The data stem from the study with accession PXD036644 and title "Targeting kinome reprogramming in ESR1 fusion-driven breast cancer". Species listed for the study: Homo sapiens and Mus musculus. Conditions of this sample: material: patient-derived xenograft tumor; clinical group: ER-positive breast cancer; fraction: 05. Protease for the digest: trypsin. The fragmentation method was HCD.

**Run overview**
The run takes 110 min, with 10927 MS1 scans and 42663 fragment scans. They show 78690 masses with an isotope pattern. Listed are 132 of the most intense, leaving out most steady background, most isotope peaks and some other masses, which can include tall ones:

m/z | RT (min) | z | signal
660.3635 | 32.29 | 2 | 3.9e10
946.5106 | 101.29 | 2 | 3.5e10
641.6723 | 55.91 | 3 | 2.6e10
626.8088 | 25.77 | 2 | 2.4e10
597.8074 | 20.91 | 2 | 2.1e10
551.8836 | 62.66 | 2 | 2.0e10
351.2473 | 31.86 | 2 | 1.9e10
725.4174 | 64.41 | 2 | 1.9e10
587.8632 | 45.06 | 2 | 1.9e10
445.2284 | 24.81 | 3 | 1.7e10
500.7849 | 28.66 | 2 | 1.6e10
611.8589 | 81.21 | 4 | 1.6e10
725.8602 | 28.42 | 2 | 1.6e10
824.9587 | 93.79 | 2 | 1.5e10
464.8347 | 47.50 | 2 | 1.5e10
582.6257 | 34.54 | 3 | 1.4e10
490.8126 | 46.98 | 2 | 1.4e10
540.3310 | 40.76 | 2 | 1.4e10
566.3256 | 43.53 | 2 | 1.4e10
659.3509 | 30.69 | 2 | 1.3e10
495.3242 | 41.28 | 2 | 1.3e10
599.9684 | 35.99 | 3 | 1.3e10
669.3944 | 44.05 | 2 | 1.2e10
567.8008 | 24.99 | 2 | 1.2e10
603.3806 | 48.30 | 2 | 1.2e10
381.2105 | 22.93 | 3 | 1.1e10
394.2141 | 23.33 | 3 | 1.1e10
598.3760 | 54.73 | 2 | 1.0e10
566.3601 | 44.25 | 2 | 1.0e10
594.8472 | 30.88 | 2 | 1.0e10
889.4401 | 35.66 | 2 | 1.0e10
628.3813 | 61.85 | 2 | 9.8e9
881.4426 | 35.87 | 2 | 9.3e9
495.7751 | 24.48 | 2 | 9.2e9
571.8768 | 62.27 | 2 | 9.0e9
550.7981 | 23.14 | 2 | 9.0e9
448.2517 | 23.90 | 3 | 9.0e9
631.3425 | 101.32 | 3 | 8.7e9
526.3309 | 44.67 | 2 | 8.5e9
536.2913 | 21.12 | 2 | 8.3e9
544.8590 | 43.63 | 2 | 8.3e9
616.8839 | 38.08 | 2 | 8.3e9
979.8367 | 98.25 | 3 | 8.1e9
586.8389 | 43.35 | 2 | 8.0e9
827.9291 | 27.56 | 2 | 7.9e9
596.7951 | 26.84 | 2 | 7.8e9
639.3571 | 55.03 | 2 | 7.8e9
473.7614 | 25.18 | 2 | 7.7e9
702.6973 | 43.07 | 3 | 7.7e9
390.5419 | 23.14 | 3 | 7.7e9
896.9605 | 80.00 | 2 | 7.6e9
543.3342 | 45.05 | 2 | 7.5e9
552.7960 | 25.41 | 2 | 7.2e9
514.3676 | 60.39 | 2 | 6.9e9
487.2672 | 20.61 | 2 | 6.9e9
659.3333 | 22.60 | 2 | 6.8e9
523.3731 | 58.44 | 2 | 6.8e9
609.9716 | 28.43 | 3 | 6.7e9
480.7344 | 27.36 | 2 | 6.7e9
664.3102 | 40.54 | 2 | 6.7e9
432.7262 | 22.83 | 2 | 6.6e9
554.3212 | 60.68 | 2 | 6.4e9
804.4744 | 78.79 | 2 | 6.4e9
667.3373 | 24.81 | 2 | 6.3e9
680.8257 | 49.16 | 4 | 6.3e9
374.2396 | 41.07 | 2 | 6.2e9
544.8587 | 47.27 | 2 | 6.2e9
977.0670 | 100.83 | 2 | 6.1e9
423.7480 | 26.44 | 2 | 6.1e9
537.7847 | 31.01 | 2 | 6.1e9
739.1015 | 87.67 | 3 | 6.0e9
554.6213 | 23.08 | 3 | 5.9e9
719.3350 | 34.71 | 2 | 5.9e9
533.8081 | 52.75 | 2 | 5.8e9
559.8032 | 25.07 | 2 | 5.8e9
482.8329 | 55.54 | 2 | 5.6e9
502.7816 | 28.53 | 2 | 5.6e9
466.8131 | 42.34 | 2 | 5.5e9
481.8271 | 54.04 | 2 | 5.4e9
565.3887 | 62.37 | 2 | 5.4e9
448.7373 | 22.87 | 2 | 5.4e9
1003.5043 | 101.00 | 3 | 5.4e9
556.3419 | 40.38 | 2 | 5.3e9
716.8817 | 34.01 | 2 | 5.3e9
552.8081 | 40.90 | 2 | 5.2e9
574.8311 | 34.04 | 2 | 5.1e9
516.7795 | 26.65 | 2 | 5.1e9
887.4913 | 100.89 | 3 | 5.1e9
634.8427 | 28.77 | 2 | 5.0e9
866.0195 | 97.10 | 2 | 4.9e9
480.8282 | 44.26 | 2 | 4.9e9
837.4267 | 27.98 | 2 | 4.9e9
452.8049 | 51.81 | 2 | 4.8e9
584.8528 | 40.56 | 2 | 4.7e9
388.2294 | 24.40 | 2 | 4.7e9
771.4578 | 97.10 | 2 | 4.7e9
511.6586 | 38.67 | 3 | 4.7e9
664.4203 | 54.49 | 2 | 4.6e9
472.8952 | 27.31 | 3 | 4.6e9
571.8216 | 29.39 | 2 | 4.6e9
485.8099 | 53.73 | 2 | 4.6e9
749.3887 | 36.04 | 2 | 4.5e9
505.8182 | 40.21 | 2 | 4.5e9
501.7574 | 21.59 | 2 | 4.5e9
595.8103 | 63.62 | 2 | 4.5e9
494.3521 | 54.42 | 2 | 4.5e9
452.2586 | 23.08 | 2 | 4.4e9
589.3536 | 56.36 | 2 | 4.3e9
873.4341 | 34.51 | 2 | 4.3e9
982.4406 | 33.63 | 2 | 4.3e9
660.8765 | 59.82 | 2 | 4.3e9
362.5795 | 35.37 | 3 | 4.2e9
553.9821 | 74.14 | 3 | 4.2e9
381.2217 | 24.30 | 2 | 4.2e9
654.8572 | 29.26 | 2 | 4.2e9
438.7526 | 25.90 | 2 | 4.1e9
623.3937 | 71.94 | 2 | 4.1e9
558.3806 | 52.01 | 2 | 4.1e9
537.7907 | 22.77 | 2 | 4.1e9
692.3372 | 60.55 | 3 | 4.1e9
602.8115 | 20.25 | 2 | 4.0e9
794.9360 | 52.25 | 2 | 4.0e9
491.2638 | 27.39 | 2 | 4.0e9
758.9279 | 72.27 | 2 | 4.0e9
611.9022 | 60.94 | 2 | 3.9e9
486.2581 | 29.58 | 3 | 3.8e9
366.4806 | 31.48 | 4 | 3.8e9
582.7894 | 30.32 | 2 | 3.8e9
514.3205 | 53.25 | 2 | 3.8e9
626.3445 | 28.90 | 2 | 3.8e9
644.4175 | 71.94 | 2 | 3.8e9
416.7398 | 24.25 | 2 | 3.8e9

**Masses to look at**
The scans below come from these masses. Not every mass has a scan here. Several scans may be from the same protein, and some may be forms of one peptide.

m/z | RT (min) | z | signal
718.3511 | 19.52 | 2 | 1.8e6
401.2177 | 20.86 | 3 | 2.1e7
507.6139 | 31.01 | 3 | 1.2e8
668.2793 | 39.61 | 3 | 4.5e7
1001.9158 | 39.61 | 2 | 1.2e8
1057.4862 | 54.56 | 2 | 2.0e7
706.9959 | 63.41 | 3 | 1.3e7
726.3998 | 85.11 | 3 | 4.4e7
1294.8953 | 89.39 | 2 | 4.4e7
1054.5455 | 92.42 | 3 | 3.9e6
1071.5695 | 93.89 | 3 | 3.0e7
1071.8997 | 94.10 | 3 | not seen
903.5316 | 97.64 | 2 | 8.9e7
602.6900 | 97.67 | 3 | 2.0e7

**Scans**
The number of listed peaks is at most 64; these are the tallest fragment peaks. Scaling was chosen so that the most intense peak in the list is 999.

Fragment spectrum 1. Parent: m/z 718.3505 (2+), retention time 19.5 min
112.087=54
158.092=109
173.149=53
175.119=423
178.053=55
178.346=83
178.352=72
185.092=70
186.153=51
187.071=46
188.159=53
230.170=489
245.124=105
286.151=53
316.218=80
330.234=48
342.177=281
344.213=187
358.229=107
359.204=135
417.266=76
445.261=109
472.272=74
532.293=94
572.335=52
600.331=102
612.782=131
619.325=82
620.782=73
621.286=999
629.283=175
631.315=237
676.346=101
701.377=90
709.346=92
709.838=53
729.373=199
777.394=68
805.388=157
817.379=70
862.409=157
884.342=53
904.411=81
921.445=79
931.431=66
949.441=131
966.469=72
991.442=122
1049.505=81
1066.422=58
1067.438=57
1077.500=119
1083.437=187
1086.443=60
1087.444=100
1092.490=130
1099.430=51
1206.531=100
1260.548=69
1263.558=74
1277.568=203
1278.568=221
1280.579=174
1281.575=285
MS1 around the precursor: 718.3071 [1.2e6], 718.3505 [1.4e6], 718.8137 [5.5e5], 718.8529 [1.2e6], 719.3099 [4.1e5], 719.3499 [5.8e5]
Fragment assignments: 175.119 -> y1 +R | 359.204 -> y3 +PS | 631.315 -> y6 +GSQ | 817.379 -> y8 +GE | 904.411 -> y9 +S | 991.442 -> y10 +S | 1092.490 -> y11 +T | 344.213 -> b1 +[TMT6plex]-N | 445.261 -> b2 +T | 532.293 -> b3 +S | 619.325 -> b4 +S | 676.346 -> b5 +G | 805.388 -> b6 +E | 862.409 -> b7 +G | 949.441 -> b8 +S | 1077.500 -> b9 +Q | 158.092 -> y1-NH3 | 245.124 -> y2-NH3 | 342.177 -> y3-NH3 | 931.431 -> b8-H2O | 316.218 -> a1 | 417.266 -> a2 | 777.394 -> a6 | 921.445 -> a8 | 1049.505 -> a9 | 709.346 -> p-H2O 2+ | 709.838 -> p-NH3 2+ | 112.087 -> imm(R-NH3) | 230.170 -> intact tag
Possible identities:
1. [TMT6plex]-NTSSGEGSQPSR (prob. 0.99)

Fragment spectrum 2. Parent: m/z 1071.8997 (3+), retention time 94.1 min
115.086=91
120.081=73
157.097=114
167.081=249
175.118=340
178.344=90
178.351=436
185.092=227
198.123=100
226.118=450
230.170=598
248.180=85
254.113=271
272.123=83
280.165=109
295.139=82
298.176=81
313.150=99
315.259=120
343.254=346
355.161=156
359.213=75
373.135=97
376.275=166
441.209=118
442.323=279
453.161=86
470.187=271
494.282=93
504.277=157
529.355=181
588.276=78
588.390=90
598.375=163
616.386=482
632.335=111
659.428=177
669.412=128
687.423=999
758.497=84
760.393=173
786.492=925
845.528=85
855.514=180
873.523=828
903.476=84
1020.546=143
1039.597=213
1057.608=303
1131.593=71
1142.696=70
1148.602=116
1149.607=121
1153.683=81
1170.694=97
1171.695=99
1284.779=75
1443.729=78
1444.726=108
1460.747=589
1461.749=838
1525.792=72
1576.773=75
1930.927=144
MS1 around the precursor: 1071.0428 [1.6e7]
Fragment assignments: 175.118 -> y1 +R | 504.277 -> y4 +SLE | 632.335 -> y5 +Q | 760.393 -> y6 +Q | 1020.546 -> y8 +FL | 1148.602 -> y9 +Q | 1930.927 -> y16 | 343.254 -> b1 +[TMT6plex]-L | 442.323 -> b2 +V | 529.355 -> b3 +S | 616.386 -> b4 +S | 687.423 -> b5 +A | 786.492 -> b6 +V | 873.523 -> b7 +S | 1057.608 -> b9 +PS | 1170.694 -> b10 +I | 1443.729 -> y12-H2O | 598.375 -> b4-H2O | 669.412 -> b5-H2O | 855.514 -> b7-H2O | 1039.597 -> b9-H2O | 315.259 -> a1 | 588.390 -> a4 | 659.428 -> a5 | 758.497 -> a6 | 845.528 -> a7 | 1142.696 -> a10 | 157.097 -> internal SP-CO | 167.081 -> internal SP-H2O | 185.092 -> internal SP | 198.123 -> internal PQ-CO | 226.118 -> internal PQ | 254.113 -> internal SPS-H2O | 272.123 -> internal SPS | 280.165 -> internal PSI-H2O | 298.176 -> internal PSI | 355.161 -> internal PQE | 373.135 -> internal QED | 470.187 -> internal PQED | 120.081 -> imm(F) | 230.170 -> intact tag | 1149.607 -> y9 13C | 1171.695 -> b10 13C | 1444.726 -> y12-H2O 13C
Possible identities:
1. [TMT6plex]-LVSSAVSPSIIPQEDPSQ[Deamidated]QFLQQSLER (prob. 0.45)
2. [TMT6plex]-LVSSAVSPSIIPQ[Deamidated]EDPSQQFLQQSLER (prob. 0.25)
3. [TMT6plex]-LVSSAVSPSIIPQEDPSQQ[Deamidated]FLQQSLER (prob. 0.15)
4. [TMT6plex]-LVSSAVSPSIIPQEDPSQQFLQQSLER with an M+1 precursor (prob. 0.10)

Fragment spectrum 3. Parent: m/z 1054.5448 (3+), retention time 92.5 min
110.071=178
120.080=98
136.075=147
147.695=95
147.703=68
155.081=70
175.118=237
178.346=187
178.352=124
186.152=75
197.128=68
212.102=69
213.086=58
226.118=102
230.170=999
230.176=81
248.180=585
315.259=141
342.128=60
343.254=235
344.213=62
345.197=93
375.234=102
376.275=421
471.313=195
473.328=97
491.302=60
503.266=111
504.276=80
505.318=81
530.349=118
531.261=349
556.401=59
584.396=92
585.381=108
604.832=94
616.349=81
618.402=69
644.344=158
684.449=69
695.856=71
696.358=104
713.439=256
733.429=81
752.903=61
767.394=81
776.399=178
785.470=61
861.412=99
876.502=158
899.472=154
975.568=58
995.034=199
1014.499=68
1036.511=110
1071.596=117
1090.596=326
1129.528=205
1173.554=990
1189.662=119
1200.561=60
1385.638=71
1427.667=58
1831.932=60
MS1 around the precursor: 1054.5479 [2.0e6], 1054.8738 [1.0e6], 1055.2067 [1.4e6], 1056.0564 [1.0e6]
Fragment assignments: 175.118 -> y1 +R | 375.234 -> y3 +TV | 504.276 -> y4 +E | 861.412 -> y7 +PME | 1173.554 -> y10 +PNT | 1385.638 -> y12 +PD | 1036.511 -> y18 2+ | 343.254 -> b1 +[TMT6plex]-L | 471.313 -> b2 +Q | 584.396 -> b3 +L | 713.439 -> b4 +E | 876.502 -> b5 +Y | 975.568 -> b6 +V | 1090.596 -> b7 +D | 1189.662 -> b8 +V | 995.034 -> b15 2+ | 315.259 -> a1 | 556.401 -> a3 | 120.080 -> imm(F) | 136.075 -> imm(Y) | 230.170 -> intact tag
Possible identities:
1. [TMT6plex]-LQLEYVDVVFANRPDPNTPMEETVR (prob. 0.99)

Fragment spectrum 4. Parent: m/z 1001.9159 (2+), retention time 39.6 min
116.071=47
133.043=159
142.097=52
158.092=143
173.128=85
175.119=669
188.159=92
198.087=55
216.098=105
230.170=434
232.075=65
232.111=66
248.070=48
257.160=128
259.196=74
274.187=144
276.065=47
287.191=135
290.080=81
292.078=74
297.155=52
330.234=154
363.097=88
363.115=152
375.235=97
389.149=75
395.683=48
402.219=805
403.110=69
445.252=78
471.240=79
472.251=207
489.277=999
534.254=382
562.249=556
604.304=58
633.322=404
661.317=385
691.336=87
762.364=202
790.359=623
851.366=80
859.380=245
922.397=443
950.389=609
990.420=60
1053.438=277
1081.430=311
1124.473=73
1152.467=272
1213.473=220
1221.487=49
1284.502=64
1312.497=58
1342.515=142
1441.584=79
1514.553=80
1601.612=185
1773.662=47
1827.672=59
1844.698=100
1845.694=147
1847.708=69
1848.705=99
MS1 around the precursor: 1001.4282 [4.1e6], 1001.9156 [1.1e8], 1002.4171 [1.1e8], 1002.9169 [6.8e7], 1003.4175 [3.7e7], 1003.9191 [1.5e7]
Fragment assignments: 175.119 -> y1 +R | 274.187 -> y2 +V | 375.235 -> y3 +T | 489.277 -> y4 +N | 604.304 -> y5 +D | 691.336 -> y6 +S | 851.366 -> y7 +C[Carbamidomethyl] | 922.397 -> y8 +A | 1053.438 -> y9 +M | 1213.473 -> y10 +C[Carbamidomethyl] | 1342.515 -> y11 +E | 1441.584 -> y12 +V | 1601.612 -> y13 +C[Carbamidomethyl] | 287.191 -> b1 +[TMT6plex]-G | 402.219 -> b2 +D | 562.249 -> b3 +C[Carbamidomethyl] | 661.317 -> b4 +V | 790.359 -> b5 +E | 950.389 -> b6 +C[Carbamidomethyl] | 1081.430 -> b7 +M | 1152.467 -> b8 +A | 1312.497 -> b9 +C[Carbamidomethyl] | 1514.553 -> b11 +SD | 158.092 -> y1-NH3 | 257.160 -> y2-NH3 | 472.251 -> y4-NH3 | 259.196 -> a1 | 534.254 -> a3 | 633.322 -> a4 | 762.364 -> a5 | 1124.473 -> a8 | 1284.502 -> a9 | 198.087 -> internal NT-H2O | 216.098 -> internal NT | 232.075 -> internal AC[Carbamidomethyl] | 248.070 -> internal C[Carbamidomethyl]S | 276.065 -> internal DC[Carbamidomethyl] | 290.080 -> internal EC[Carbamidomethyl] | 292.078 -> internal C[Carbamidomethyl]M | 363.097 -> internal C[Carbamidomethyl]SD | 363.115 -> internal C[Carbamidomethyl]MA | 389.149 -> internal C[Carbamidomethyl]VE | 133.043 -> imm(C(cam)) | 230.170 -> intact tag
Possible identities:
1. [TMT6plex]-GDC[Carbamidomethyl]VEC[Carbamidomethyl]MAC[Carbamidomethyl]SDNTVR (prob. 0.99)

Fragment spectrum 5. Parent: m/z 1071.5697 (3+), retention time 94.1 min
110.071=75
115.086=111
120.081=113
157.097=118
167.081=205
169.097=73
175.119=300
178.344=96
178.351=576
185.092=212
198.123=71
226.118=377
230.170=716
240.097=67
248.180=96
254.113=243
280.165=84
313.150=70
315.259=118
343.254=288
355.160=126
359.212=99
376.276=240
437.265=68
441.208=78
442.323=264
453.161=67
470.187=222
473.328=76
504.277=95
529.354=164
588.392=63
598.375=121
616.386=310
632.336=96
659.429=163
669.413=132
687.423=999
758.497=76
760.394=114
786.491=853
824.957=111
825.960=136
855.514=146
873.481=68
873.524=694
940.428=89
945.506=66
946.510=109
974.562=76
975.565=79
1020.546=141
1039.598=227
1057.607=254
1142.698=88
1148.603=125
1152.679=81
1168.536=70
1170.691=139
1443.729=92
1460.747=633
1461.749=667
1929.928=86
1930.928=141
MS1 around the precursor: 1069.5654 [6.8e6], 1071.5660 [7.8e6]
Fragment assignments: 175.119 -> y1 +R | 504.277 -> y4 +SLE | 632.336 -> y5 +Q | 760.394 -> y6 +Q | 873.481 -> y7 +L | 1020.546 -> y8 +F | 1148.603 -> y9 +Q | 1460.747 -> y12 +PSQ | 1929.928 -> y16 | 343.254 -> b1 +[TMT6plex]-L | 442.323 -> b2 +V | 529.354 -> b3 +S | 616.386 -> b4 +S | 687.423 -> b5 +A | 786.491 -> b6 +V | 873.524 -> b7 +S | 1057.607 -> b9 +PS | 1170.691 -> b10 +I | 1443.729 -> y12-NH3 | 598.375 -> b4-H2O | 669.413 -> b5-H2O | 855.514 -> b7-H2O | 1039.598 -> b9-H2O | 1152.679 -> b10-H2O | 315.259 -> a1 | 588.392 -> a4 | 659.429 -> a5 | 758.497 -> a6 | 1142.698 -> a10 | 157.097 -> internal SP-CO | 167.081 -> internal SP-H2O | 185.092 -> internal SP | 198.123 -> internal PQ-CO | 226.118 -> internal PQ | 313.150 -> internal PSQ | 355.160 -> internal PQE | 441.208 -> internal PSQQ | 470.187 -> internal PQED | 120.081 -> imm(F) | 230.170 -> intact tag | 1461.749 -> y12 13C | 1930.928 -> y16 13C
Possible identities:
1. [TMT6plex]-LVSSAVSPSIIPQEDPSQQFLQQSLER (prob. 0.99)

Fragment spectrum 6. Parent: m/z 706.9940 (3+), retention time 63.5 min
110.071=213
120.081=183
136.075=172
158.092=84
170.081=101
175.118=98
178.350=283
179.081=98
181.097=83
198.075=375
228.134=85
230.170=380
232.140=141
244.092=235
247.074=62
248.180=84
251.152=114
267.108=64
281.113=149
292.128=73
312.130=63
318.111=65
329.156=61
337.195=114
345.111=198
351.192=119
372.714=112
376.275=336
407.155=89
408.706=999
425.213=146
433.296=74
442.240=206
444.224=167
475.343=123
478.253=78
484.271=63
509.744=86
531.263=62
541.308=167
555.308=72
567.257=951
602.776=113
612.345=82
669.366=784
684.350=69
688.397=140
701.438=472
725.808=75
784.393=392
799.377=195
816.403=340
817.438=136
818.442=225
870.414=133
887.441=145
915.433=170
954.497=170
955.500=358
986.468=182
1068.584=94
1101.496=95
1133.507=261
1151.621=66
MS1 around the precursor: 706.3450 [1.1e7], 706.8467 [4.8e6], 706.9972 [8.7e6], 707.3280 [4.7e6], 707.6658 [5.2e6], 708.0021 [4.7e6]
Fragment assignments: 175.118 -> y1 +R | 232.140 -> y2 +G | 329.156 -> y3 +D[Dehydrated] | 442.240 -> y4 +L | 541.308 -> y5 +V | 612.345 -> y6 +A | 669.366 -> y7 +G | 784.393 -> y8 +D | 915.433 -> y9 +M | 986.468 -> y10 +A | 1101.496 -> y11 +D | 251.152 -> b2 2+ +[TMT6plex]-RD | 351.192 -> b4 2+ +AE | 816.403 -> b5 +D | 408.706 -> b5 2+ | 887.441 -> b6 +A | 444.224 -> b6 2+ | 509.744 -> b7 2+ +M | 1133.507 -> b8 +D | 567.257 -> b8 2+ | 602.776 -> b9 2+ +A | 725.808 -> b11 2+ +MD | 158.092 -> y1-NH3 | 312.130 -> y3-NH3 | 425.213 -> y4-NH3 | 484.271 -> b2-NH3 | 555.308 -> b3-NH3 | 684.350 -> b4-NH3 | 799.377 -> b5-NH3 | 870.414 -> b6-NH3 | 228.134 -> internal GAV | 244.092 -> internal DGA | 247.074 -> internal MD | 318.111 -> internal DAM | 230.170 -> intact tag
Possible identities:
1. [TMT6plex]-RDAEDAMDAMDGAVLD[Dehydrated]GR (prob. 0.90)

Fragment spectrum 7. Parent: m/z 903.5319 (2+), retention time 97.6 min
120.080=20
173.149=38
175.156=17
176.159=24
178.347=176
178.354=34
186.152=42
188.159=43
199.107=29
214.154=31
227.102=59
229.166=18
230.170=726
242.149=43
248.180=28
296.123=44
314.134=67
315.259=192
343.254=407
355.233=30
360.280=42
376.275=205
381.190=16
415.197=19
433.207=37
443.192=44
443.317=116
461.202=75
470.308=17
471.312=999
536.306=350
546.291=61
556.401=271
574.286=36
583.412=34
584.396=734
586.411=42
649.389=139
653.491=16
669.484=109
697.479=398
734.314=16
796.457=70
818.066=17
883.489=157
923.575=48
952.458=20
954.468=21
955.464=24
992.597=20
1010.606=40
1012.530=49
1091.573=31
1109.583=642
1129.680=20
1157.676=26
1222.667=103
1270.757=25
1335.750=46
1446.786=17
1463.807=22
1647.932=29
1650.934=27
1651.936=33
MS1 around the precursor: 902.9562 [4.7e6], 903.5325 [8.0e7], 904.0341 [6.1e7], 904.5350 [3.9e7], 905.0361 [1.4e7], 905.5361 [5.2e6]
Fragment assignments: 376.275 -> y1 +K[TMT6plex] | 536.306 -> y2 +C[Carbamidomethyl] | 649.389 -> y3 +I | 796.457 -> y4 +F | 883.489 -> y5 +S | 1012.530 -> y6 +E | 1109.583 -> y7 +P | 1222.667 -> y8 +L | 1335.750 -> y9 +L | 1463.807 -> y10 +Q | 343.254 -> b1 +[TMT6plex]-L | 471.312 -> b2 +Q | 584.396 -> b3 +L | 697.479 -> b4 +L | 923.575 -> b6 +PE | 1010.606 -> b7 +S | 1157.676 -> b8 +F | 1270.757 -> b9 +I | 1091.573 -> y7-H2O | 546.291 -> y7-H2O 2+ | 1446.786 -> y10-NH3 | 992.597 -> b7-H2O | 315.259 -> a1 | 443.317 -> a2 | 556.401 -> a3 | 669.484 -> a4 | 1129.680 -> a8 | 199.107 -> internal PE-CO | 214.154 -> internal QL-CO | 227.102 -> internal PE | 242.149 -> internal QL | 296.123 -> internal PES-H2O | 314.134 -> internal PES | 355.233 -> internal QLL | 461.202 -> internal PESF | 574.286 -> internal PESFI | 734.314 -> internal PESFIC[Carbamidomethyl] | 120.080 -> imm(F) | 230.170 -> intact tag
Possible identities:
1. [TMT6plex]-LQLLPESFIC[Carbamidomethyl]K[TMT6plex] (prob. 0.99)

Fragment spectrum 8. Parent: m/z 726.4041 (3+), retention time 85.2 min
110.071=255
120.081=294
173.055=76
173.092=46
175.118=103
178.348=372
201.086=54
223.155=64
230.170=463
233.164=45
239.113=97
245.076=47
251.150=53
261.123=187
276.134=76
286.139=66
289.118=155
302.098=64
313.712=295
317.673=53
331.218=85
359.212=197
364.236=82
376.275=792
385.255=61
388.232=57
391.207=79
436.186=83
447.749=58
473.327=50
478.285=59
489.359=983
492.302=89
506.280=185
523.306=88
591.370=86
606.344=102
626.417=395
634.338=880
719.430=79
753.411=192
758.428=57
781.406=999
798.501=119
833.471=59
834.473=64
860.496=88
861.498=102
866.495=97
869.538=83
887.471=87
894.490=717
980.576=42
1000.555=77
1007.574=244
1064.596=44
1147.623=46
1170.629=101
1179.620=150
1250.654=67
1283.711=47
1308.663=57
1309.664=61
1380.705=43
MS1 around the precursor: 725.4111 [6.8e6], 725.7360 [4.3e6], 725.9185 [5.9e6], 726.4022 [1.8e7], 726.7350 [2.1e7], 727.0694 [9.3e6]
Fragment assignments: 376.275 -> y1 +K[TMT6plex] | 489.359 -> y2 +L | 626.417 -> y3 +H | 313.712 -> y3 2+ | 364.236 -> y4 2+ +T | 798.501 -> y5 +A | 869.538 -> y6 +A | 1170.629 -> y9 +GDE | 1283.711 -> y10 +I | 359.212 -> b1 +[TMT6plex]-E | 506.280 -> b2 +F | 634.338 -> b3 +Q | 781.406 -> b4 +F | 894.490 -> b5 +L | 1007.574 -> b6 +I | 1064.596 -> b7 +G | 1179.620 -> b8 +D | 1308.663 -> b9 +E | 980.576 -> y7-H2O | 331.218 -> a1 | 478.285 -> a2 | 606.344 -> a3 | 753.411 -> a4 | 866.495 -> a5 | 173.055 -> internal GD | 173.092 -> internal AT | 201.086 -> internal EA | 223.155 -> internal HL-CO | 239.113 -> internal TH | 245.076 -> internal DE | 251.150 -> internal HL | 276.134 -> internal FQ | 286.139 -> internal IGD | 302.098 -> internal GDE | 110.071 -> imm(H) | 120.081 -> imm(F) | 230.170 -> intact tag | 1309.664 -> b9 13C
Possible identities:
1. [TMT6plex]-EFQFLIGDEAATHLK[TMT6plex] (prob. 0.99)

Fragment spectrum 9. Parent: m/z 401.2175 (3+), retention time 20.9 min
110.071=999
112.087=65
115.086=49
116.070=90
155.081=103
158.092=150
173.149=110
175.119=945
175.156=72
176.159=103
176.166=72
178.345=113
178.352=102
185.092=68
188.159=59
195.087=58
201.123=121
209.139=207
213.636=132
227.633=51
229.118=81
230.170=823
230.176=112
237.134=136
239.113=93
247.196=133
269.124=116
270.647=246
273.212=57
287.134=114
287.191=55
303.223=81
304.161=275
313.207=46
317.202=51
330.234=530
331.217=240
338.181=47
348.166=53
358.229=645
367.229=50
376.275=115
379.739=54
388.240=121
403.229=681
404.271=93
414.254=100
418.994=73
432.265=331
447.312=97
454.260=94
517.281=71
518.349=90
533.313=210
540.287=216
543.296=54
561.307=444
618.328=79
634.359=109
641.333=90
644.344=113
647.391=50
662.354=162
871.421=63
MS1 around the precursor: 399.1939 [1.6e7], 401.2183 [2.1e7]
Fragment assignments: 175.119 -> y1 +R | 304.161 -> y2 +E | 403.229 -> y3 +V | 540.287 -> y4 +H | 270.647 -> y4 2+ | 641.333 -> y5 +T | 871.421 -> y7 +TE | 331.217 -> b1 +[TMT6plex]-T | 432.265 -> b2 +T | 561.307 -> b3 +E | 662.354 -> b4 +T | 158.092 -> y1-NH3 | 287.134 -> y2-NH3 | 414.254 -> b2-H2O | 543.296 -> b3-H2O | 644.344 -> b4-H2O | 303.223 -> a1 | 404.271 -> a2 | 533.313 -> a3 | 634.359 -> a4 | 201.123 -> internal VE-CO | 209.139 -> internal HV-CO | 229.118 -> internal VE | 237.134 -> internal HV | 239.113 -> internal TH | 338.181 -> internal THV | 110.071 -> imm(H) | 112.087 -> imm(R-NH3) | 230.170 -> intact tag
Possible identities:
1. [TMT6plex]-TTETHVER (prob. 0.99)

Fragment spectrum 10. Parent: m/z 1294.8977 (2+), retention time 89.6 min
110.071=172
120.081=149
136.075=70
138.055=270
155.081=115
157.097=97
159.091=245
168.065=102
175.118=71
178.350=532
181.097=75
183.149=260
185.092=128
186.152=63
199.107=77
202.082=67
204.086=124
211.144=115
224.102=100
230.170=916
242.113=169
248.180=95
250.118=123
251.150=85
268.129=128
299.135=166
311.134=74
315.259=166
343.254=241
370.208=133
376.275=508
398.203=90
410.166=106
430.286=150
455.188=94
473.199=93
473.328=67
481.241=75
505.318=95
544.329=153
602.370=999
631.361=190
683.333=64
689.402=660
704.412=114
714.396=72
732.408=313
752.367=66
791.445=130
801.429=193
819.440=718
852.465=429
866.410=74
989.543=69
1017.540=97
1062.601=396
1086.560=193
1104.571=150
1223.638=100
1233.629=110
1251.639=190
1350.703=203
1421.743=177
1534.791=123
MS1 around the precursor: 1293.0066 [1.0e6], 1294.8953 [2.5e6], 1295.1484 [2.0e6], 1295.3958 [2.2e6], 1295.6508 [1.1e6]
Fragment assignments: no ion series assigned
Possible identities: no confident match

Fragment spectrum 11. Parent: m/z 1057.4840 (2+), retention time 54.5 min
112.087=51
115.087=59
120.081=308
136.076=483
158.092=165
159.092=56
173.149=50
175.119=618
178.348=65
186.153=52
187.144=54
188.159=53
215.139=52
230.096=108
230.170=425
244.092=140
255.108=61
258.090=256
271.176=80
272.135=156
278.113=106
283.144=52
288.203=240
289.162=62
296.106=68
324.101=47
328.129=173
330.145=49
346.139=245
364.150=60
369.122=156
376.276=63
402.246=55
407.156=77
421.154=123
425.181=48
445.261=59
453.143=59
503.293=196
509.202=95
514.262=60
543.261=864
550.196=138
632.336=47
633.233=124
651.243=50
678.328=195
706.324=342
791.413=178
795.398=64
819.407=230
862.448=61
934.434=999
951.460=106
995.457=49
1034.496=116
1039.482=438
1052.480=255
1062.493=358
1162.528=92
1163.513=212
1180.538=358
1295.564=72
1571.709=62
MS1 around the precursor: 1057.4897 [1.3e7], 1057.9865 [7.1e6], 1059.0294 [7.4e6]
Fragment assignments: 175.119 -> y1 +R | 289.162 -> y2 +N | 402.246 -> y3 +I | 503.293 -> y4 +T | 632.336 -> y5 +E | 795.398 -> y6 +Y | 1052.480 -> y8 +PC[Carbamidomethyl] | 1180.538 -> y9 +Q | 1295.564 -> y10 +D | 1571.709 -> y12 +YL | 543.261 -> b3 +[TMT6plex]-TD[Dehydrated]D | 706.324 -> b4 +Y | 819.407 -> b5 +L | 934.434 -> b6 +D | 1062.493 -> b7 +Q | 158.092 -> y1-NH3 | 272.135 -> y2-NH3 | 1162.528 -> y9-H2O | 1163.513 -> y9-NH3 | 678.328 -> a4 | 791.413 -> a5 | 1034.496 -> a7 | 187.144 -> internal TI-CO | 215.139 -> internal TI | 230.096 -> internal PC[Carbamidomethyl]-CO | 244.092 -> internal DQ | 258.090 -> internal PC[Carbamidomethyl] | 296.106 -> internal C[Carbamidomethyl]Y-CO | 324.101 -> internal C[Carbamidomethyl]Y | 421.154 -> internal PC[Carbamidomethyl]Y | 453.143 -> internal C[Carbamidomethyl]YE | 550.196 -> internal PC[Carbamidomethyl]YE | 651.243 -> internal PC[Carbamidomethyl]YET | 112.087 -> imm(R-NH3) | 136.076 -> imm(Y) | 230.170 -> intact tag
Possible identities:
1. [TMT6plex]-TD[Dehydrated]DYLDQPC[Carbamidomethyl]YETINR (prob. 0.40)
2. [TMT6plex]-TDD[Dehydrated]YLDQPC[Carbamidomethyl]YETINR (prob. 0.35)
3. [TMT6plex]-T[Dehydrated]DDYLDQPC[Carbamidomethyl]YETINR (prob. 0.10)
These differ only in where the modification sits.

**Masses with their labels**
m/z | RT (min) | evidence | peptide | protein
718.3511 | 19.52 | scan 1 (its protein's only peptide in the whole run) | [TMT6plex]-NTSSGEGSQPSR | UBQLN1 (rests on one peptide)
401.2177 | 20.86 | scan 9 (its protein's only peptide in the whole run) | [TMT6plex]-TTETHVER | Ptpn23 (rests on one peptide)
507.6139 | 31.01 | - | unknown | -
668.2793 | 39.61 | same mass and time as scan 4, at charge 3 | [TMT6plex]-GDC[Carbamidomethyl]VEC[Carbamidomethyl]MAC[Carbamidomethyl]SDNTVR | MPI
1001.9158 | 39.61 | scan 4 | [TMT6plex]-GDC[Carbamidomethyl]VEC[Carbamidomethyl]MAC[Carbamidomethyl]SDNTVR | MPI
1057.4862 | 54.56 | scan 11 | [TMT6plex]-TD[Dehydrated]DYLDQPC[Carbamidomethyl]YETINR (site uncertain) | GDI2
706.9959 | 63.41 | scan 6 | [TMT6plex]-RDAEDAMDAMDGAVLD[Dehydrated]GR | SRSF2
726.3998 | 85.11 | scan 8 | [TMT6plex]-EFQFLIGDEAATHLK[TMT6plex] | MPI
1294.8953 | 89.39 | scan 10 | unknown | -
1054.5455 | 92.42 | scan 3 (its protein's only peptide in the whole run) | [TMT6plex]-LQLEYVDVVFANRPDPNTPMEETVR | KCNAB2 (rests on one peptide)
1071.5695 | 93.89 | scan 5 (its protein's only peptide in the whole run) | [TMT6plex]-LVSSAVSPSIIPQEDPSQQFLQQSLER | INTS4 (rests on one peptide)
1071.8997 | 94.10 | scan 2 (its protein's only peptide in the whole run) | [TMT6plex]-LVSSAVSPSIIPQEDPSQ[Deamidated]QFLQQSLER (modification uncertain) | INTS4 (rests on one peptide)
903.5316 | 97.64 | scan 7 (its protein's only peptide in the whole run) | [TMT6plex]-LQLLPESFIC[Carbamidomethyl]K[TMT6plex] | FBXO7 (rests on one peptide)
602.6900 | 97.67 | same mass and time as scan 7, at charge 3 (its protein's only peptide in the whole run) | [TMT6plex]-LQLLPESFIC[Carbamidomethyl]K[TMT6plex] | FBXO7 (rests on one peptide)

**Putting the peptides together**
- Scans 4 and 8: 2 peptides of Mannose-6-phosphate isomerase (MPI, P34949). These scans cover residues 166-180 and 281-295 of its 423 residues.